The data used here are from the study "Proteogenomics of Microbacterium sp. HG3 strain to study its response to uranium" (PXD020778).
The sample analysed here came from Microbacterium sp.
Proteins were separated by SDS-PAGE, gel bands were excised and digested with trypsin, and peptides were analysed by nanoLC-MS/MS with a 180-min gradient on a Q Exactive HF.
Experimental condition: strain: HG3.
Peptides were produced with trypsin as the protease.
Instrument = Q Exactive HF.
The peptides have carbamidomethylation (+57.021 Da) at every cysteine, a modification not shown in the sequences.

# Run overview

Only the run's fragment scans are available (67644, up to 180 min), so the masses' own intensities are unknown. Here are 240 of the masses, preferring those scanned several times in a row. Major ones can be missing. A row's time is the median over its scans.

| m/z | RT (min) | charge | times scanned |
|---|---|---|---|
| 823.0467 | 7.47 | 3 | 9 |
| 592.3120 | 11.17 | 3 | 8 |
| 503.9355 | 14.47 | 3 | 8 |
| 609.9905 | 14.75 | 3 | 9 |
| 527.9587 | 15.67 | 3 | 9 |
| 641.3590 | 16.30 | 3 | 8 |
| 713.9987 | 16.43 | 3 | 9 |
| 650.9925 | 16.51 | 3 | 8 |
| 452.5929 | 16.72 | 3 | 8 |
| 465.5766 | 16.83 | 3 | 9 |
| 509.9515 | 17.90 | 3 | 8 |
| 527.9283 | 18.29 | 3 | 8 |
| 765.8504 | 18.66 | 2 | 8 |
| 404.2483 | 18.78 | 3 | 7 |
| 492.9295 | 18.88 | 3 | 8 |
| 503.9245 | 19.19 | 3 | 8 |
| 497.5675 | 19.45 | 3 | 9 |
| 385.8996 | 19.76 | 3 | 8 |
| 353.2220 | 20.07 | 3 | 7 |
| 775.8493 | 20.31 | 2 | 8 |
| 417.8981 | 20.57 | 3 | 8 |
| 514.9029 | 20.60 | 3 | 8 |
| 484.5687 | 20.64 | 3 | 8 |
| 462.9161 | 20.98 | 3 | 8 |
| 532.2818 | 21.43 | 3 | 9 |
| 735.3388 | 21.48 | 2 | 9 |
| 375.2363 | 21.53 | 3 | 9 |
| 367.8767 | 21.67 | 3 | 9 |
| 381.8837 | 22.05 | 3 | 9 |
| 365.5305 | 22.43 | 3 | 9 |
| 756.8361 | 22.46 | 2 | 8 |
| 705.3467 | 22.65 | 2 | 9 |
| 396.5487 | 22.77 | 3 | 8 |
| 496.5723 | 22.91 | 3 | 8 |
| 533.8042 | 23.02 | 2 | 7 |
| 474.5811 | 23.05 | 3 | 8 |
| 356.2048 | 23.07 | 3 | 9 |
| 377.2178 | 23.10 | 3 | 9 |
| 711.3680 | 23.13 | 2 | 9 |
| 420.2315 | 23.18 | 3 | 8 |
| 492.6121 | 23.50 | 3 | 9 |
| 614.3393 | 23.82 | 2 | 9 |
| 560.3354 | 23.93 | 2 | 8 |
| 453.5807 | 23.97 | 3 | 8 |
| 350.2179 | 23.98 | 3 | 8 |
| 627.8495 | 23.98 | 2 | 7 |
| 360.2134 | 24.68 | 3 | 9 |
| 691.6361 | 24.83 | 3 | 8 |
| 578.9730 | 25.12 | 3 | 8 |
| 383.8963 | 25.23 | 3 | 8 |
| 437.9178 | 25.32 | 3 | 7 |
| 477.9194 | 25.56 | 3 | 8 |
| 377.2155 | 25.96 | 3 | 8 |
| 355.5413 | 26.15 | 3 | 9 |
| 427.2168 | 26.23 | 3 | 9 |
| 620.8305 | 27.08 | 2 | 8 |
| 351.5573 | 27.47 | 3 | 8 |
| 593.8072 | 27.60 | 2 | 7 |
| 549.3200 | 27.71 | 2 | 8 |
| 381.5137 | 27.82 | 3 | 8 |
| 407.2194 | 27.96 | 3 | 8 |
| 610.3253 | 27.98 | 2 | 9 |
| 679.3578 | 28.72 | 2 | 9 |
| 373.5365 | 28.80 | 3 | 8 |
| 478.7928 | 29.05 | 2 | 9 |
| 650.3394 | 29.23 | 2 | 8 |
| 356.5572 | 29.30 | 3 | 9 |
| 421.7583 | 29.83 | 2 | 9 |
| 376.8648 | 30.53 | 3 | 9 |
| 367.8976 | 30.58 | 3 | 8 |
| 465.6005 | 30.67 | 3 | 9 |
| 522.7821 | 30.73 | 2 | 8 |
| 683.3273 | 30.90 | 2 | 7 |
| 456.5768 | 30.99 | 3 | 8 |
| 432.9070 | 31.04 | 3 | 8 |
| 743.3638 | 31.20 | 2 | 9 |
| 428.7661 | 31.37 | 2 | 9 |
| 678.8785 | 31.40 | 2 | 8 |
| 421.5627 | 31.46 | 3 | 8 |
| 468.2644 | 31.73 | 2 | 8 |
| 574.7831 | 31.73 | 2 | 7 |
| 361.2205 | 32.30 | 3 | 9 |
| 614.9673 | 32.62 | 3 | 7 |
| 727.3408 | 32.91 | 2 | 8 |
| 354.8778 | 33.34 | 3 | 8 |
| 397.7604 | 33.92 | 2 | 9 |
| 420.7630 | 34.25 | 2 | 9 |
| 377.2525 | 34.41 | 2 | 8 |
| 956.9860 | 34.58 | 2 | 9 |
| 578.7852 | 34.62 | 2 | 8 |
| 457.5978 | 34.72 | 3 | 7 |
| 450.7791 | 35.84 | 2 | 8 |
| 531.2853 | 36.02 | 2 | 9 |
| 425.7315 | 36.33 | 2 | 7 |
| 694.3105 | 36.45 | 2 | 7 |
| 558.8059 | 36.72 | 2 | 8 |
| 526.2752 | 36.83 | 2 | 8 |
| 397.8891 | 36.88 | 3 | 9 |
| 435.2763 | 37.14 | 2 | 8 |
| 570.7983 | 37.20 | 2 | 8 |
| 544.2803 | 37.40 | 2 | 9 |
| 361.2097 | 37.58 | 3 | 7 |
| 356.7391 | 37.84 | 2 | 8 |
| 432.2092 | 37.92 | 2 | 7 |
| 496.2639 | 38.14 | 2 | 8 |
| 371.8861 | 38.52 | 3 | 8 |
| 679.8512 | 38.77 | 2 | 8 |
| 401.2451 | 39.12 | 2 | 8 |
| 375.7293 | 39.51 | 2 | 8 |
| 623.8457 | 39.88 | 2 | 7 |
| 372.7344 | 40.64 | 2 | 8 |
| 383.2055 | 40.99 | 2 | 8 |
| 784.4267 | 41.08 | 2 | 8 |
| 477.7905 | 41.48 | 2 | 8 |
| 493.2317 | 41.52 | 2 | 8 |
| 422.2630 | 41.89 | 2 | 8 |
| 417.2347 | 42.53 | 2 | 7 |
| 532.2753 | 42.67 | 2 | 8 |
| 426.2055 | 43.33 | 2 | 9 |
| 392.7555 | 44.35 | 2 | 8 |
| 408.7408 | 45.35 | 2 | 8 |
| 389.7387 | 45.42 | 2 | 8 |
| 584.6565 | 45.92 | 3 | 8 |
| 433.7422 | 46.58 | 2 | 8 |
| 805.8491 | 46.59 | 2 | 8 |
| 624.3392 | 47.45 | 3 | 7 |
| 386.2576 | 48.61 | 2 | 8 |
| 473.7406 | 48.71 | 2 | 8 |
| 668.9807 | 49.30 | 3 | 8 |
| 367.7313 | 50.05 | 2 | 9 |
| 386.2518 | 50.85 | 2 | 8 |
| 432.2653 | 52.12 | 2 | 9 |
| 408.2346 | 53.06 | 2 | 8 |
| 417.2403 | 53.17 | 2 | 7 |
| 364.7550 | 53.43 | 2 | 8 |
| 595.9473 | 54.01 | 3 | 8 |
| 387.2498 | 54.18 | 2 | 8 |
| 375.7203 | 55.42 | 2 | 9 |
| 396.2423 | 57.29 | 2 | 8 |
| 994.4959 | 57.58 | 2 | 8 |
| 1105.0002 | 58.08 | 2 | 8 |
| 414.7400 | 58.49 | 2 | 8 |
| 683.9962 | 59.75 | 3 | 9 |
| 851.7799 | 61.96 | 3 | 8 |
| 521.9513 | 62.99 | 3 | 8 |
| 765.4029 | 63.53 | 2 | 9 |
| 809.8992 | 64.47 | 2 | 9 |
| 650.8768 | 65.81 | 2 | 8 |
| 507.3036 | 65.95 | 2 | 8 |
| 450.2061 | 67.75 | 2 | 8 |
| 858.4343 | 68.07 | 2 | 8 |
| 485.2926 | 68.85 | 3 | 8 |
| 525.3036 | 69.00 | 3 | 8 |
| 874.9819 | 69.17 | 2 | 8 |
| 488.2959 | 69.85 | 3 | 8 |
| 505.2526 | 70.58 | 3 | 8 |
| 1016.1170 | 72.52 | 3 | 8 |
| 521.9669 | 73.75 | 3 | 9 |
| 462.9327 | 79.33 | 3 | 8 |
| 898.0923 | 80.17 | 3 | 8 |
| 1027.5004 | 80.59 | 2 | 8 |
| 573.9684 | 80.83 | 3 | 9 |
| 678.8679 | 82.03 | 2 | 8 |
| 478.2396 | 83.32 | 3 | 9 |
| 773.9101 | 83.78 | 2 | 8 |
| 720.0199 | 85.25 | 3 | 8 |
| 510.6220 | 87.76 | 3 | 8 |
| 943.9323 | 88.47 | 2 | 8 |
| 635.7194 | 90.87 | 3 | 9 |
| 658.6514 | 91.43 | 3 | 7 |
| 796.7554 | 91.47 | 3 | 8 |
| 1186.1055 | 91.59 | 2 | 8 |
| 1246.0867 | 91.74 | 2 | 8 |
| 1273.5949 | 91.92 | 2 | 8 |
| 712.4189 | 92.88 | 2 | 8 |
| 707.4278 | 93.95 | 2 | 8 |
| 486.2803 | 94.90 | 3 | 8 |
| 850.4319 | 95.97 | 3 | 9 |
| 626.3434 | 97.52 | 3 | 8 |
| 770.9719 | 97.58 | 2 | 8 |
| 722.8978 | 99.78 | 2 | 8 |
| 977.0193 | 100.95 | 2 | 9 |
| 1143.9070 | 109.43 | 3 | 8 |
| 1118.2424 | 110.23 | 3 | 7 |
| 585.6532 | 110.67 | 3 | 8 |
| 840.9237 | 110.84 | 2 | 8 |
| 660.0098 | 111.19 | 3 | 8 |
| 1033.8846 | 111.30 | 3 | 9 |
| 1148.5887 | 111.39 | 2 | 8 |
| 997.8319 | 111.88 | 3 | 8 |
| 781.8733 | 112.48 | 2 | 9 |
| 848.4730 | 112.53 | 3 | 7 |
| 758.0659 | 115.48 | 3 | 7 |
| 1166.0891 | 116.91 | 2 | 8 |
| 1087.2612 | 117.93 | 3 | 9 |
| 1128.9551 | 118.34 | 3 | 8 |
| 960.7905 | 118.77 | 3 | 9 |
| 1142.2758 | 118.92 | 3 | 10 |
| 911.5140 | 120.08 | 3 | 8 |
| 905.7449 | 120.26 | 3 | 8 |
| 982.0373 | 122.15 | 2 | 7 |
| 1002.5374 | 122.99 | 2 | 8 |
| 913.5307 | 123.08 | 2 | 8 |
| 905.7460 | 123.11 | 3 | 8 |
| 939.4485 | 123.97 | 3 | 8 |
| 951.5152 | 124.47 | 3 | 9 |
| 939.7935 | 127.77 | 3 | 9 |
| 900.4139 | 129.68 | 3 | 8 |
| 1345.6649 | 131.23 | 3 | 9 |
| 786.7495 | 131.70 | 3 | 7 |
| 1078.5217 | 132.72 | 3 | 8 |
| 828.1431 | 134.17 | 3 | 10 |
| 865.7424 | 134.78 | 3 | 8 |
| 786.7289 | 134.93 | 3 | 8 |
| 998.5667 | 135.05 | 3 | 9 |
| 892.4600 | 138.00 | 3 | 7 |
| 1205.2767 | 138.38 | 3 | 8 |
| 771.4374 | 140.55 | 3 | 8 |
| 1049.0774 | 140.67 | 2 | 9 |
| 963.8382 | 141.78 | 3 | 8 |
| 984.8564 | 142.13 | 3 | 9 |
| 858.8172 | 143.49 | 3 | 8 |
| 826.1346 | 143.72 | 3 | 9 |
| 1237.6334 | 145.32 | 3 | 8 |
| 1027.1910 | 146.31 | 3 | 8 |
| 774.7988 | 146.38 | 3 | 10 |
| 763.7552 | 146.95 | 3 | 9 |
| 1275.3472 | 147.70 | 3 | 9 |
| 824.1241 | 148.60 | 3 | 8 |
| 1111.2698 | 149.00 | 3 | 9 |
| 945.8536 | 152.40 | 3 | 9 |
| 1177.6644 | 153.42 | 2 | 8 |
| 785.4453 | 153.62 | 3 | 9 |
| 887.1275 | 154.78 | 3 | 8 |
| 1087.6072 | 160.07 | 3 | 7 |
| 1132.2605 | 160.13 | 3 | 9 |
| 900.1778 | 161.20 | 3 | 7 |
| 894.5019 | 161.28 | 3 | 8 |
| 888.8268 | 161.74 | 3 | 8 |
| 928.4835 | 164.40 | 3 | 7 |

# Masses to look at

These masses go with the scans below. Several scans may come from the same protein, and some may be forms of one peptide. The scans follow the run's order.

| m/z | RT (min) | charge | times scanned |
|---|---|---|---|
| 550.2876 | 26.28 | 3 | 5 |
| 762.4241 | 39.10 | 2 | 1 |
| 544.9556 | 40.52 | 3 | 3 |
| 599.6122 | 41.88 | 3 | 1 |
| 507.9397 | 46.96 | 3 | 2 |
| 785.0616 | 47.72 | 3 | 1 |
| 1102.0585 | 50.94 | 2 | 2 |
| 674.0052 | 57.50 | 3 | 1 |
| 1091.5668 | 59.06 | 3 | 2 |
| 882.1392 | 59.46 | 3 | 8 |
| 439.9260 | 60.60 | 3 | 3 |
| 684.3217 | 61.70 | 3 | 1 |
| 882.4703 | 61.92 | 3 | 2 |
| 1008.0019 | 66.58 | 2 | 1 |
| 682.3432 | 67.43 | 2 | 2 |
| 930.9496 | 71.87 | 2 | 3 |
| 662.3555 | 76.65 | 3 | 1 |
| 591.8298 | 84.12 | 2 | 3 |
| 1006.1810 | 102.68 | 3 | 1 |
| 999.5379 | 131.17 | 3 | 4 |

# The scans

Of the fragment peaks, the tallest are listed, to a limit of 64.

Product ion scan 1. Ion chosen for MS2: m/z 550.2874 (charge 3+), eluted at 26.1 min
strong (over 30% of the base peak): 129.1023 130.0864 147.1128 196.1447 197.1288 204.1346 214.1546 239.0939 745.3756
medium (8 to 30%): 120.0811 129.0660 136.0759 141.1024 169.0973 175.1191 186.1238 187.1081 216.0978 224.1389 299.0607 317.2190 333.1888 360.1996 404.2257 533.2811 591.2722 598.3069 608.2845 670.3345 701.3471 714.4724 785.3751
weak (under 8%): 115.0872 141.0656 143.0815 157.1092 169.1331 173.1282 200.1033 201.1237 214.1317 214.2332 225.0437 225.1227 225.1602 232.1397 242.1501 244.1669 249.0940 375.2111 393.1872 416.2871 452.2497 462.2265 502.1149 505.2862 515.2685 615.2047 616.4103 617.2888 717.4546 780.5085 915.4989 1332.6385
Top hit: RAFGTHDM[Oxidation]TLSVIGK [very high]
Matched peaks: 120.0811 [imm F], 129.1023 [y1-H2O], 130.0864 [y1-NH3], 147.1128 [y1], 186.1238 [y2-H2O], 187.1081 [y2-NH3], 204.1346 [y2], 317.2190 [y3], 375.2111 [b3], 393.1872 [b7^2+], 416.2871 [y4], 505.2862 [a5], 515.2685 [b5-H2O], 533.2811 [b5], 608.2845 [b11-H2O^2+], 616.4103 [y6], 617.2888 [b11^2+], 670.3345 [b6], 717.4546 [y7], 785.3751 [b7], 1332.6385 [b12]

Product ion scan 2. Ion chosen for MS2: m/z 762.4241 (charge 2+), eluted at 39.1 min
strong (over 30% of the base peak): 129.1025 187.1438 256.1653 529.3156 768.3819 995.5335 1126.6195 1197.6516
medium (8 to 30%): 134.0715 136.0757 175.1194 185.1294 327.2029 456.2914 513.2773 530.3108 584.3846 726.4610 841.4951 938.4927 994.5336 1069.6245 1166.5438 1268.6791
Top hit: AAIAAGDLDAAKPLAR [high]
Matched peaks: 175.1194 [y1], 256.1653 [b3], 327.2029 [b4], 456.2914 [y4], 584.3846 [y5], 726.4610 [y7], 841.4951 [y8], 1126.6195 [y11], 1197.6516 [y12], 1268.6791 [y13]

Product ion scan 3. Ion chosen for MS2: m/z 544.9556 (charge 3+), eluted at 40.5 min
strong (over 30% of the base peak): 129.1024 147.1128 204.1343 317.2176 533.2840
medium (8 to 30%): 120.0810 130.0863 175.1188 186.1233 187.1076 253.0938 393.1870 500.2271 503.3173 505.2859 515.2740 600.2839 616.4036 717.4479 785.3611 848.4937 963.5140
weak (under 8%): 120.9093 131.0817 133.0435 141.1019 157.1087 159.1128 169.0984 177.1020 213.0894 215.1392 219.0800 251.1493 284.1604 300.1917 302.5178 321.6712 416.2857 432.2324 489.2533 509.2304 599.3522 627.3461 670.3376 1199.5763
Relative to scan 1, the neutral mass is about 16.00 Da lighter. The peaks in common include that scan's b7, b7^2+, y1, y2, y3, y4, y6 and y7.
Top hit: RAFGTHDMTLSVIGK [very high]
Matched peaks: 120.0810 [imm F], 129.1024 [y1-H2O], 130.0863 [y1-NH3], 147.1128 [y1], 159.1128 [y3^2+], 186.1233 [y2-H2O], 187.1076 [y2-NH3], 204.1343 [y2], 215.1392 [internal TL], 253.0938 [internal HD], 300.1917 [y3-NH3], 317.2176 [y3], 393.1870 [b7^2+], 416.2857 [y4], 432.2324 [b4], 500.2271 [b9-H2O^2+], 503.3173 [y5], 505.2859 [a5], 509.2304 [b9^2+], 515.2740 [b5-H2O], 533.2840 [b5], 600.2839 [b11-H2O^2+], 616.4036 [y6], 670.3376 [b6], 717.4479 [y7], 785.3611 [b7], 848.4937 [y8], 963.5140 [y9], 1199.5763 [b11-H2O]

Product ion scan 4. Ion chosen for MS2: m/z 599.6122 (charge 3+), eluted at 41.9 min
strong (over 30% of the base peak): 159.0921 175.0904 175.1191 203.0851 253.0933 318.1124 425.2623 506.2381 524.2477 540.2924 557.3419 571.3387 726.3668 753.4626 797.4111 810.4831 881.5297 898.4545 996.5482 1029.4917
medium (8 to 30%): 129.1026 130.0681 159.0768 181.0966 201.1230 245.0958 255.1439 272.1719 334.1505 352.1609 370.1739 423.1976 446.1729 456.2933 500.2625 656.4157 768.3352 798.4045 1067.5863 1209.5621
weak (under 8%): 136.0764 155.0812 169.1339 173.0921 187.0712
Top hit: HDVATPM[Oxidation]MTAWDLHR [very high]
Matched peaks: 155.0812 [internal AT-H2O], 159.0921 [imm W], 173.0921 [internal AT], 175.1191 [y1], 245.0958 [internal PM[Oxidation]], 253.0933 [b2], 334.1505 [b3-H2O], 352.1609 [b3], 423.1976 [b4], 425.2623 [y3], 506.2381 [b5-H2O], 524.2477 [b5], 540.2924 [y4], 726.3668 [y5], 768.3352 [b7], 797.4111 [y6], 898.4545 [y7], 1029.4917 [y8]
Probably mixed in: MADAGPVTALPR (2+, m/z 599.82): 203.0851 [b2], 272.1719 [y2], 318.1124 [b3], 446.1729 [b5], 456.2933 [y4], 557.3419 [y5], 753.4626 [y7], 810.4831 [y8], 996.5482 [y10], 1067.5863 [y11]

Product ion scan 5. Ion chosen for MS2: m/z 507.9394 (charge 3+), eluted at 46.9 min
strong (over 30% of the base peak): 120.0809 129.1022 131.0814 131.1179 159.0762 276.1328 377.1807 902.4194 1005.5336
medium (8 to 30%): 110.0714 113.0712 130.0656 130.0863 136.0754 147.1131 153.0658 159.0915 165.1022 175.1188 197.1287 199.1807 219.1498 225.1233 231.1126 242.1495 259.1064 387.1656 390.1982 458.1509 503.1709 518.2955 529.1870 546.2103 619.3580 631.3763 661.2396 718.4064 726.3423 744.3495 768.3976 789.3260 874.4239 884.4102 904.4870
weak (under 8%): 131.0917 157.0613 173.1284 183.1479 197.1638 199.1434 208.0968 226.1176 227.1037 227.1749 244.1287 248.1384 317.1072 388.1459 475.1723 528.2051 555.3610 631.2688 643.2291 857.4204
Top hit: IQFQTWSLKNEK [very high]
Matched peaks: 120.0809 [imm F], 129.1022 [y1-H2O], 130.0656 [y2-NH3^2+], 130.0863 [y1-NH3], 147.1131 [y1], 159.0915 [imm W], 225.1233 [b2-NH3], 242.1495 [b2], 377.1807 [internal FQT], 390.1982 [y3], 518.2955 [y4], 631.3763 [y5], 718.4064 [y6], 904.4870 [y7], 1005.5336 [y8]

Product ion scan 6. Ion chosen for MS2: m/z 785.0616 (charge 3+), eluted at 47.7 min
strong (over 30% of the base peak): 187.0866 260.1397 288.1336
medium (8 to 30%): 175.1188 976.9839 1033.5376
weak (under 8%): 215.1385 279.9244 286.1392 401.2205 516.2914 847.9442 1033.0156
Top hit: TWLEETLAGHTN[Deamidated]RTPEQVNR [very low]; TWLEETLAGHTNRTPEQVNR via the M+1 peak [very low]; TWLEETLAGHTNRTPEQVN[Deamidated]R [very low]
Matched peaks (first sequence): 175.1188 [y1], 215.1385 [internal TL], 260.1397 [a2], 288.1336 [b2], 401.2205 [b3], 516.2914 [y4], 847.9442 [y15^2+], 976.9839 [y17^2+], 1033.0156 [b18^2+], 1033.5376 [y18^2+]

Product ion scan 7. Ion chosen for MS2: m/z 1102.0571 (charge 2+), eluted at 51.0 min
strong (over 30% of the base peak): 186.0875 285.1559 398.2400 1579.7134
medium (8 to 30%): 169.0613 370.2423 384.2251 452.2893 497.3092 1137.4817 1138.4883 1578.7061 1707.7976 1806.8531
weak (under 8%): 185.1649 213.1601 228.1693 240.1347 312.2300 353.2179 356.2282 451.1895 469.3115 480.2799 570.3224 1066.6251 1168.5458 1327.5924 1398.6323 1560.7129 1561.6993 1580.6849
Top hit: GQVIVKPGSVTPHTDFEGTAY [high]
Matched peaks: 169.0613 [b2-NH3], 185.1649 [internal VI-CO], 186.0875 [b2], 213.1601 [internal VI], 228.1693 [internal VK], 285.1559 [b3], 312.2300 [internal VIV], 370.2423 [a4], 398.2400 [b4], 469.3115 [a5], 480.2799 [b5-NH3], 497.3092 [b5], 1066.6251 [b11], 1137.4817 [y10], 1138.4883 [y10 isotope], 1578.7061 [y15]

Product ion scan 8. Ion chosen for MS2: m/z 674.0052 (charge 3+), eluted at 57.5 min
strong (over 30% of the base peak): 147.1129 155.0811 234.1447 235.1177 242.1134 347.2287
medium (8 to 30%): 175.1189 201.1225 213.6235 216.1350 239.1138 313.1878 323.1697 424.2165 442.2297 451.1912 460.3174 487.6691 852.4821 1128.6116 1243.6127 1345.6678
Top hit: PGSVTPHTDFEGTAYILSK [very high]
Matched peaks: 147.1129 [y1], 155.0811 [b2], 201.1225 [internal VT], 216.1350 [y2-H2O], 234.1447 [y2], 235.1177 [internal PH], 239.1138 [internal HT], 242.1134 [b3], 323.1697 [b4-H2O], 347.2287 [y3], 424.2165 [b5-H2O], 442.2297 [b5], 451.1912 [internal PHTD], 460.3174 [y4], 852.4821 [y8], 1243.6127 [y11]

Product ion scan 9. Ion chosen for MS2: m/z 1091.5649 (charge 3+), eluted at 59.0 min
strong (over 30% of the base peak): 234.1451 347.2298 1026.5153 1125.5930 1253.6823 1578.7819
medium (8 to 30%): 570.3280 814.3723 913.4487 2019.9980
Top hit: EDVERGQVIVKPGSVTPHTDFEGTAYILSK [high]
Matched peaks: 234.1451 [y2], 347.2298 [y3], 814.3723 [b7], 913.4487 [b8], 1026.5153 [b9], 1125.5930 [b10], 1253.6823 [b11], 1578.7819 [y14], 2019.9980 [y19]

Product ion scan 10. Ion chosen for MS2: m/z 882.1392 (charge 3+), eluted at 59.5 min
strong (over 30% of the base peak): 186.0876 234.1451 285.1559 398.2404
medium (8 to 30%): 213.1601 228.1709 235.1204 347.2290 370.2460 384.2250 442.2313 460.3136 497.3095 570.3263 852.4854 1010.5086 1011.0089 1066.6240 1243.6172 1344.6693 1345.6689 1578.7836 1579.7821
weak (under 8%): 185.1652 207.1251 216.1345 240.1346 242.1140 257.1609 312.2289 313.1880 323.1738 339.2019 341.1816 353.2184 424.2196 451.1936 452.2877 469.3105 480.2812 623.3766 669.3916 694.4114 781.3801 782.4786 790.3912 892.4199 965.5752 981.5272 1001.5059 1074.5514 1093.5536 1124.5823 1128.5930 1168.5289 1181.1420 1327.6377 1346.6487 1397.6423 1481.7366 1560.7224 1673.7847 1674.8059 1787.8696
Relative to scan 7, the neutral mass is about 441.30 Da heavier. Shared peaks include scan 7's b2, b3, b4, b5 and b11. Moved by the same mass: scan 7's y10 to 1578.7836 (y14 here).
Top hit: GQVIVKPGSVTPHTDFEGTAYILSK [very high]
Matched peaks: 185.1652 [internal VI-CO], 186.0876 [b2], 207.1251 [internal PH-CO], 213.1601 [internal VI], 216.1345 [y2-H2O], 228.1709 [internal VK], 234.1451 [y2], 235.1204 [internal PH], 242.1140 [internal PGS], 257.1609 [a3], 285.1559 [b3], 312.2289 [internal VIV], 341.1816 [internal PGSV], 347.2290 [y3], 353.2184 [b7-NH3^2+], 370.2460 [a4], 398.2404 [b4], 442.2313 [internal PGSVT], 451.1936 [internal PHTD], 460.3136 [y4], 469.3105 [a5], 480.2812 [b5-NH3], 497.3095 [b5], 623.3766 [y5], 694.4114 [y6], 781.3801 [y14-NH3^2+], 852.4854 [y8], 965.5752 [b10], 981.5272 [y9], 1001.5059 [y19-H2O^2+], 1010.5086 [y19^2+], 1011.0089 [y19^2+ isotope], 1066.6240 [b11], 1074.5514 [y20^2+], 1128.5930 [y10], 1243.6172 [y11], 1327.6377 [y12-NH3], 1344.6693 [y12], 1345.6689 [y12 isotope], 1481.7366 [y13], 1578.7836 [y14], 1579.7821 [y14 isotope]

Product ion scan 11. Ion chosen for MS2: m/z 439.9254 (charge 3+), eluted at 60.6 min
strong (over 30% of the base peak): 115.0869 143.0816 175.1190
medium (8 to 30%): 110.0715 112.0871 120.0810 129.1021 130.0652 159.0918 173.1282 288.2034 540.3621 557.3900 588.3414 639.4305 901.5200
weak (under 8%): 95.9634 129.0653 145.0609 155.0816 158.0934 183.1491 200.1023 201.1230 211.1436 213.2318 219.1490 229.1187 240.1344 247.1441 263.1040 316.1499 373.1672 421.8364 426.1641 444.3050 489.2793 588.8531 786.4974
Top hit: AAGSLDFVLIRR [high]
Matched peaks: 112.0871 [imm R-NH3], 115.0869 [a2], 120.0810 [imm F], 129.0653 [internal AG], 143.0816 [b2], 145.0609 [internal GS], 158.0934 [y1-NH3], 173.1282 [internal SL-CO], 175.1190 [y1], 200.1023 [b3], 201.1230 [internal SL], 219.1490 [internal FV-CO], 229.1187 [internal LD], 247.1441 [internal FV], 263.1040 [internal DF], 316.1499 [internal SLD], 444.3050 [y3], 540.3621 [y4-NH3], 557.3900 [y4], 588.3414 [y10^2+], 639.4305 [y5-NH3], 786.4974 [y6-NH3], 901.5200 [y7-NH3]

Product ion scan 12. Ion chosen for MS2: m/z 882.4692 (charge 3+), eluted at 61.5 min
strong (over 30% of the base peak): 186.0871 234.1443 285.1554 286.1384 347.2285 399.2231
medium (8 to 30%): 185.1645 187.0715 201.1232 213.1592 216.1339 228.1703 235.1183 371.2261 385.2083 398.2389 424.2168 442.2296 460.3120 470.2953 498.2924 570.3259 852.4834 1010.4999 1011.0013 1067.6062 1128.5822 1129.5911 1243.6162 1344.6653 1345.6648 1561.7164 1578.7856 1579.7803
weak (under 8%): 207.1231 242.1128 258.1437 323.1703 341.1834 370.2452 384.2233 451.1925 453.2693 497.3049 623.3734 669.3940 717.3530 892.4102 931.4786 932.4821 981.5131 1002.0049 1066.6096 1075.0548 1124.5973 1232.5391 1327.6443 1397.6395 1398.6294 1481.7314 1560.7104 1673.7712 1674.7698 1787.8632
Top hit: GQ[Deamidated]VIVKPGSVTPHTDFEGTAYILSK [low]; GQVIVKPGSVTPHTDFEGTAYILSK via the M+1 peak [very low]
The 1 Da shift has two readings: isotope or deamidation.
Matched peaks (first sequence): 185.1645 [internal VI-CO], 187.0715 [b2], 201.1232 [internal VT], 207.1231 [internal PH-CO], 213.1592 [internal VI], 216.1339 [y2-H2O], 228.1703 [internal VK], 234.1443 [y2], 235.1183 [internal PH], 242.1128 [internal PGS], 258.1437 [a3], 286.1384 [b3], 341.1834 [internal PGSV], 347.2285 [y3], 371.2261 [a4], 385.2083 [internal SVTP], 398.2389 [y7^2+], 399.2231 [b4], 442.2296 [internal PGSVT], 451.1925 [internal PHTD], 460.3120 [y4], 470.2953 [a5], 498.2924 [b5], 623.3734 [y5], 852.4834 [y8], 981.5131 [y9], 1002.0049 [y19-NH3^2+], 1010.4999 [y19^2+], 1011.0013 [y19^2+ isotope], 1067.6062 [b11], 1128.5822 [y10], 1129.5911 [y10 isotope], 1243.6162 [y11], 1327.6443 [y12-NH3], 1344.6653 [y12], 1345.6648 [y12 isotope], 1481.7314 [y13], 1578.7856 [y14], 1579.7803 [y14 isotope]

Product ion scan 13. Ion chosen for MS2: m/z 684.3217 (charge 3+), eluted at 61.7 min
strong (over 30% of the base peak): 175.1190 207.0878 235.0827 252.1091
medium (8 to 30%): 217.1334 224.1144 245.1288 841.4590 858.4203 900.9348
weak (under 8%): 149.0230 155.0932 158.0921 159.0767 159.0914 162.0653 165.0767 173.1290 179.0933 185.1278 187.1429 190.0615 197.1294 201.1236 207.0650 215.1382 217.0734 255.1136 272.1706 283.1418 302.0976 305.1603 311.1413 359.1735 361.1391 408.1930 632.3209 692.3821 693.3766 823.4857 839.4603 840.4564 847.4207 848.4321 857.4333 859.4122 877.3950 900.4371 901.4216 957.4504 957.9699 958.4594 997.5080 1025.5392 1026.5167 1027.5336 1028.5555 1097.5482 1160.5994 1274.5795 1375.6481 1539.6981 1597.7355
Top hit: HNPFYTNYRPQ[Deamidated]FYFR [moderate]; HNPFYTN[Deamidated]YRPQFYFR [very low]
These differ only in where the modification sits.
Matched peaks (first sequence): 158.0921 [y1-NH3], 175.1190 [y1], 217.1334 [internal PF-CO], 224.1144 [a2], 235.0827 [b2-NH3], 245.1288 [internal PF], 252.1091 [b2], 305.1603 [y2-NH3], 311.1413 [internal FY], 359.1735 [internal NPF], 408.1930 [internal PFY], 632.3209 [y4], 858.4203 [y6], 900.4371 [y13^2+], 900.9348 [y13^2+ isotope], 957.4504 [y14^2+], 1274.5795 [y9-NH3], 1375.6481 [y10-NH3]

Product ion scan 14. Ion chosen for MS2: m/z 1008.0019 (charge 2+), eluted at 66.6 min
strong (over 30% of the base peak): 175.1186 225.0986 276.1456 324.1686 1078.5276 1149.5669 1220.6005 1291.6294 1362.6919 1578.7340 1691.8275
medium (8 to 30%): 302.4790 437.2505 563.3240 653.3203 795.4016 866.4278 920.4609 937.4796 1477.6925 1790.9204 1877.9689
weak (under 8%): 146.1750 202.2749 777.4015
Top hit: HSVLTDAAAAASGANDQFLR [very high]
Matched peaks: 175.1186 [y1], 225.0986 [b2], 324.1686 [b3], 437.2505 [b4], 563.3240 [y4], 653.3203 [b6], 777.4015 [b8-H2O], 795.4016 [b8], 866.4278 [b9], 920.4609 [y8], 937.4796 [b10], 1078.5276 [y10], 1149.5669 [y11], 1220.6005 [y12], 1291.6294 [y13], 1362.6919 [y14], 1477.6925 [y15], 1578.7340 [y16], 1691.8275 [y17], 1790.9204 [y18], 1877.9689 [y19]

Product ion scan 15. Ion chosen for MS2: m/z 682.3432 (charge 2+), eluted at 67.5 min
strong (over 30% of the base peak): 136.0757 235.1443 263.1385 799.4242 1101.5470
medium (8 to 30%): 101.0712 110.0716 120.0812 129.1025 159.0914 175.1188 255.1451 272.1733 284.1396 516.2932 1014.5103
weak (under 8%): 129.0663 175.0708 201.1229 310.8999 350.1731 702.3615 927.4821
Top hit: YVSSQPWPFPR [very high]
Matched peaks: 101.0712 [imm Q], 120.0812 [imm F], 136.0757 [imm Y], 159.0914 [imm W], 175.0708 [internal SS], 175.1188 [y1], 235.1443 [a2], 255.1451 [y2-NH3], 263.1385 [b2], 272.1733 [y2], 284.1396 [internal PW], 350.1731 [b3], 516.2932 [y4], 799.4242 [y6], 927.4821 [y7], 1014.5103 [y8], 1101.5470 [y9]

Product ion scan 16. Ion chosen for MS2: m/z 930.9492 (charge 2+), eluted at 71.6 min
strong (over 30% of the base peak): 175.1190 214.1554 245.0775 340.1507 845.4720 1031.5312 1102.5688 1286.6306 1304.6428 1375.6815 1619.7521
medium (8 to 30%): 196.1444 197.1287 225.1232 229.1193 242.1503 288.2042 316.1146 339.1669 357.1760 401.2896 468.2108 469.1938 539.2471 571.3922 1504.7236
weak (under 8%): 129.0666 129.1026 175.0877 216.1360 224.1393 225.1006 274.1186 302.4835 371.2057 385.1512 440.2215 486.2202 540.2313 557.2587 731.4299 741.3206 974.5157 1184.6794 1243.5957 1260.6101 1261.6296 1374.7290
Top hit: QLDEAW[Oxidation]AGENCGLLLR [high]
Matched peaks: 129.0666 [internal AG], 175.1190 [y1], 214.1554 [a2], 224.1393 [b2-H2O], 225.1232 [b2-NH3], 229.1193 [internal LD], 242.1503 [b2], 245.0775 [internal DE], 274.1186 [internal AW[Oxidation]], 288.2042 [y2], 316.1146 [internal DEA], 339.1669 [b3-H2O], 340.1507 [b3-NH3], 357.1760 [b3], 401.2896 [y3], 468.2108 [b4-H2O], 469.1938 [b4-NH3], 486.2202 [b4], 539.2471 [b5-H2O], 540.2313 [b5-NH3], 557.2587 [b5], 571.3922 [y5], 731.4299 [y6], 741.3206 [b6-H2O], 845.4720 [y7], 974.5157 [y8], 1031.5312 [y9], 1102.5688 [y10], 1286.6306 [y11-H2O], 1304.6428 [y11], 1375.6815 [y12], 1504.7236 [y13], 1619.7521 [y14]

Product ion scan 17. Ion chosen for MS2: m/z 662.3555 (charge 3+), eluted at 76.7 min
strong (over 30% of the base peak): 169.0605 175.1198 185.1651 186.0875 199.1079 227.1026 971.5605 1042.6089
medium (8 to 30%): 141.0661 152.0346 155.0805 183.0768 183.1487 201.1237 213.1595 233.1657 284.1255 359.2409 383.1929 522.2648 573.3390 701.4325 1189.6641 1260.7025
Top hit: AAPEGVEAAFAAAQKVDLAR [high]
Matched peaks: 175.1198 [y1], 284.1255 [internal PEG], 359.2409 [y3], 383.1929 [internal PEGV], 573.3390 [y5], 701.4325 [y6], 971.5605 [y9], 1042.6089 [y10], 1189.6641 [y11], 1260.7025 [y12]

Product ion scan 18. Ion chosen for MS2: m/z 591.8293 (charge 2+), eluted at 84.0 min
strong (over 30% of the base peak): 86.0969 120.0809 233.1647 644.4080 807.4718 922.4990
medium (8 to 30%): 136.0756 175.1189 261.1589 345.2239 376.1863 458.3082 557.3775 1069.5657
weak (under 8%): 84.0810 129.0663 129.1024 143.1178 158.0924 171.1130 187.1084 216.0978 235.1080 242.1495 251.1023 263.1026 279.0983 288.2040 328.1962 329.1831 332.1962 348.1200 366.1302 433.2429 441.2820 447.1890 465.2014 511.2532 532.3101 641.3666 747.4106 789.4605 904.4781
Top hit: LFDYSVIGIR [very high]
Matched peaks: 86.0969 [imm L/I], 120.0809 [imm F], 136.0756 [imm Y], 143.1178 [internal IG-CO], 158.0924 [y1-NH3], 171.1130 [internal IG], 175.1189 [y1], 187.1084 [internal SV], 233.1647 [a2], 235.1080 [internal FD-CO], 251.1023 [internal YS], 261.1589 [b2], 263.1026 [internal FD], 279.0983 [internal DY], 288.2040 [y2], 328.1962 [y3-NH3], 345.2239 [y3], 348.1200 [internal DYS-H2O], 366.1302 [internal DYS], 376.1863 [b3], 441.2820 [y4-NH3], 458.3082 [y4], 465.2014 [internal DYSV], 557.3775 [y5], 644.4080 [y6], 789.4605 [y7-H2O], 807.4718 [y7], 922.4990 [y8], 1069.5657 [y9]

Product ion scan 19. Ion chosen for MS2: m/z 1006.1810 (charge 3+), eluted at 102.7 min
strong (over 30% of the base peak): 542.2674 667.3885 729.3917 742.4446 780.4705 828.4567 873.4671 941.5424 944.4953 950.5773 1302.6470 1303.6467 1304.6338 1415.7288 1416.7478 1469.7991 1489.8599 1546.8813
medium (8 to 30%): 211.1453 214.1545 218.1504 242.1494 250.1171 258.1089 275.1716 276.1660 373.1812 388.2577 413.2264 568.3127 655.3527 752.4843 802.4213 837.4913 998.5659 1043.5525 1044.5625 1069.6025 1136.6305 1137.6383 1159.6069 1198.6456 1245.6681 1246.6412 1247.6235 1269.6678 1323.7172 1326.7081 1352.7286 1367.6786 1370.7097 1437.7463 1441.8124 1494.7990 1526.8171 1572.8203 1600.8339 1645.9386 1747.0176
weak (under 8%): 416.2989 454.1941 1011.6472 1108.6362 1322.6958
Top hit: RNSPLVIGLGEGEN[Deamidated]YLGSDVAAFIEHTR via the M+1 peak [moderate]; RNSPLVIGLGEGENYLGSDVAAFIEHTR via the M+2 peak [very low]
The 1 Da shift has two readings: isotope or deamidation.
Matched peaks (first sequence): 242.1494 [internal VAA], 276.1660 [y2], 413.2264 [y3], 542.2674 [y4], 568.3127 [b5], 655.3527 [y5], 667.3885 [b6], 780.4705 [b7], 802.4213 [y6], 837.4913 [b8], 873.4671 [y7], 944.4953 [y8], 950.5773 [b9], 1043.5525 [y9], 1044.5625 [y9 isotope], 1136.6305 [b11], 1137.6383 [b11 isotope], 1302.6470 [y12], 1303.6467 [y12 isotope], 1322.6958 [b13], 1415.7288 [y13], 1437.7463 [b14]

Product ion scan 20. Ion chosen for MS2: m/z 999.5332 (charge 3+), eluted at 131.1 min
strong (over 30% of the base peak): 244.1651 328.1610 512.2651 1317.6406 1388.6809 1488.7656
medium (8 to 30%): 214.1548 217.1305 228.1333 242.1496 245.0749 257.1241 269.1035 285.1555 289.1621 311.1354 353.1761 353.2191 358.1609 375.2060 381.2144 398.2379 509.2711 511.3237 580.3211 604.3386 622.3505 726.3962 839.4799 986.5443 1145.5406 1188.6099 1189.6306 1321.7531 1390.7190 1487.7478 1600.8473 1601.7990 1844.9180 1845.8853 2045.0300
Top hit: unidentified
Several fragments fit a peptide of similar m/z: AQQLGVQLLSLDELVAESDFLTIHMPK (3+, m/z 999.20): 244.1651 [y2], 328.1610 [b3], 375.2060 [y3], 512.2651 [y4], 726.3962 [y6], 839.4799 [y7], 986.5443 [y8], 1188.6099 [y10], 1388.6809 [y12], 1487.7478 [y13], 1600.8473 [y14], 1844.9180 [y16], 2045.0300 [y18]

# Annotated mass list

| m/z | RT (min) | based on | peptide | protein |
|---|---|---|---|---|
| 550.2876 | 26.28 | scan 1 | RAFGTHDM[Oxidation]TLSVIGK | - |
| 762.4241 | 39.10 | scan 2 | AAIAAGDLDAAKPLAR | - |
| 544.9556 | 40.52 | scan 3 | RAFGTHDMTLSVIGK | - |
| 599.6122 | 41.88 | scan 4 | HDVATPM[Oxidation]MTAWDLHR | - |
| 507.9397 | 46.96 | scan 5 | IQFQTWSLKNEK | - |
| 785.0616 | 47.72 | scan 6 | TWLEETLAGHTN[Deamidated]RTPEQVNR (only a guess) | - |
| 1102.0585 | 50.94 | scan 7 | GQVIVKPGSVTPHTDFEGTAY | tuf |
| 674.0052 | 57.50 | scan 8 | PGSVTPHTDFEGTAYILSK | tuf |
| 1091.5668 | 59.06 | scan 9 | EDVERGQVIVKPGSVTPHTDFEGTAYILSK | tuf |
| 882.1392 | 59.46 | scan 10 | GQVIVKPGSVTPHTDFEGTAYILSK | tuf |
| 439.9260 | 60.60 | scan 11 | AAGSLDFVLIRR | Uncharacterized protein (A0A4Y4B6Q4) |
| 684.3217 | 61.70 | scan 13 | HNPFYTNYRPQ[Deamidated]FYFR (uncertain) | tuf, if the peptide is right |
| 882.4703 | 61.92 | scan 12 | GQ[Deamidated]VIVKPGSVTPHTDFEGTAYILSK (only a guess) | tuf, if the peptide is right |
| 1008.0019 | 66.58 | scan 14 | HSVLTDAAAAASGANDQFLR | - |
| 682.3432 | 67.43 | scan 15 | YVSSQPWPFPR | - |
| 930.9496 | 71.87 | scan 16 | QLDEAW[Oxidation]AGENCGLLLR | tuf |
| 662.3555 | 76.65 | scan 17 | AAPEGVEAAFAAAQKVDLAR | - |
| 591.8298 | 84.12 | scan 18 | LFDYSVIGIR | - |
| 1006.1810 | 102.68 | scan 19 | RNSPLVIGLGEGEN[Deamidated]YLGSDVAAFIEHTR via the M+1 peak (uncertain) | - |
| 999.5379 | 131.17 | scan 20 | unlabelled | - |

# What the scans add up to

- Scans 7, 8, 9, 10 and 16: 5 peptides of Elongation factor Tu (tuf, A0ACD4B3X4, Microbacterium maritypicum). These scans cover residues 267-282 and 287-316 of its 396 residues. Scans 12 and 13 may belong here too.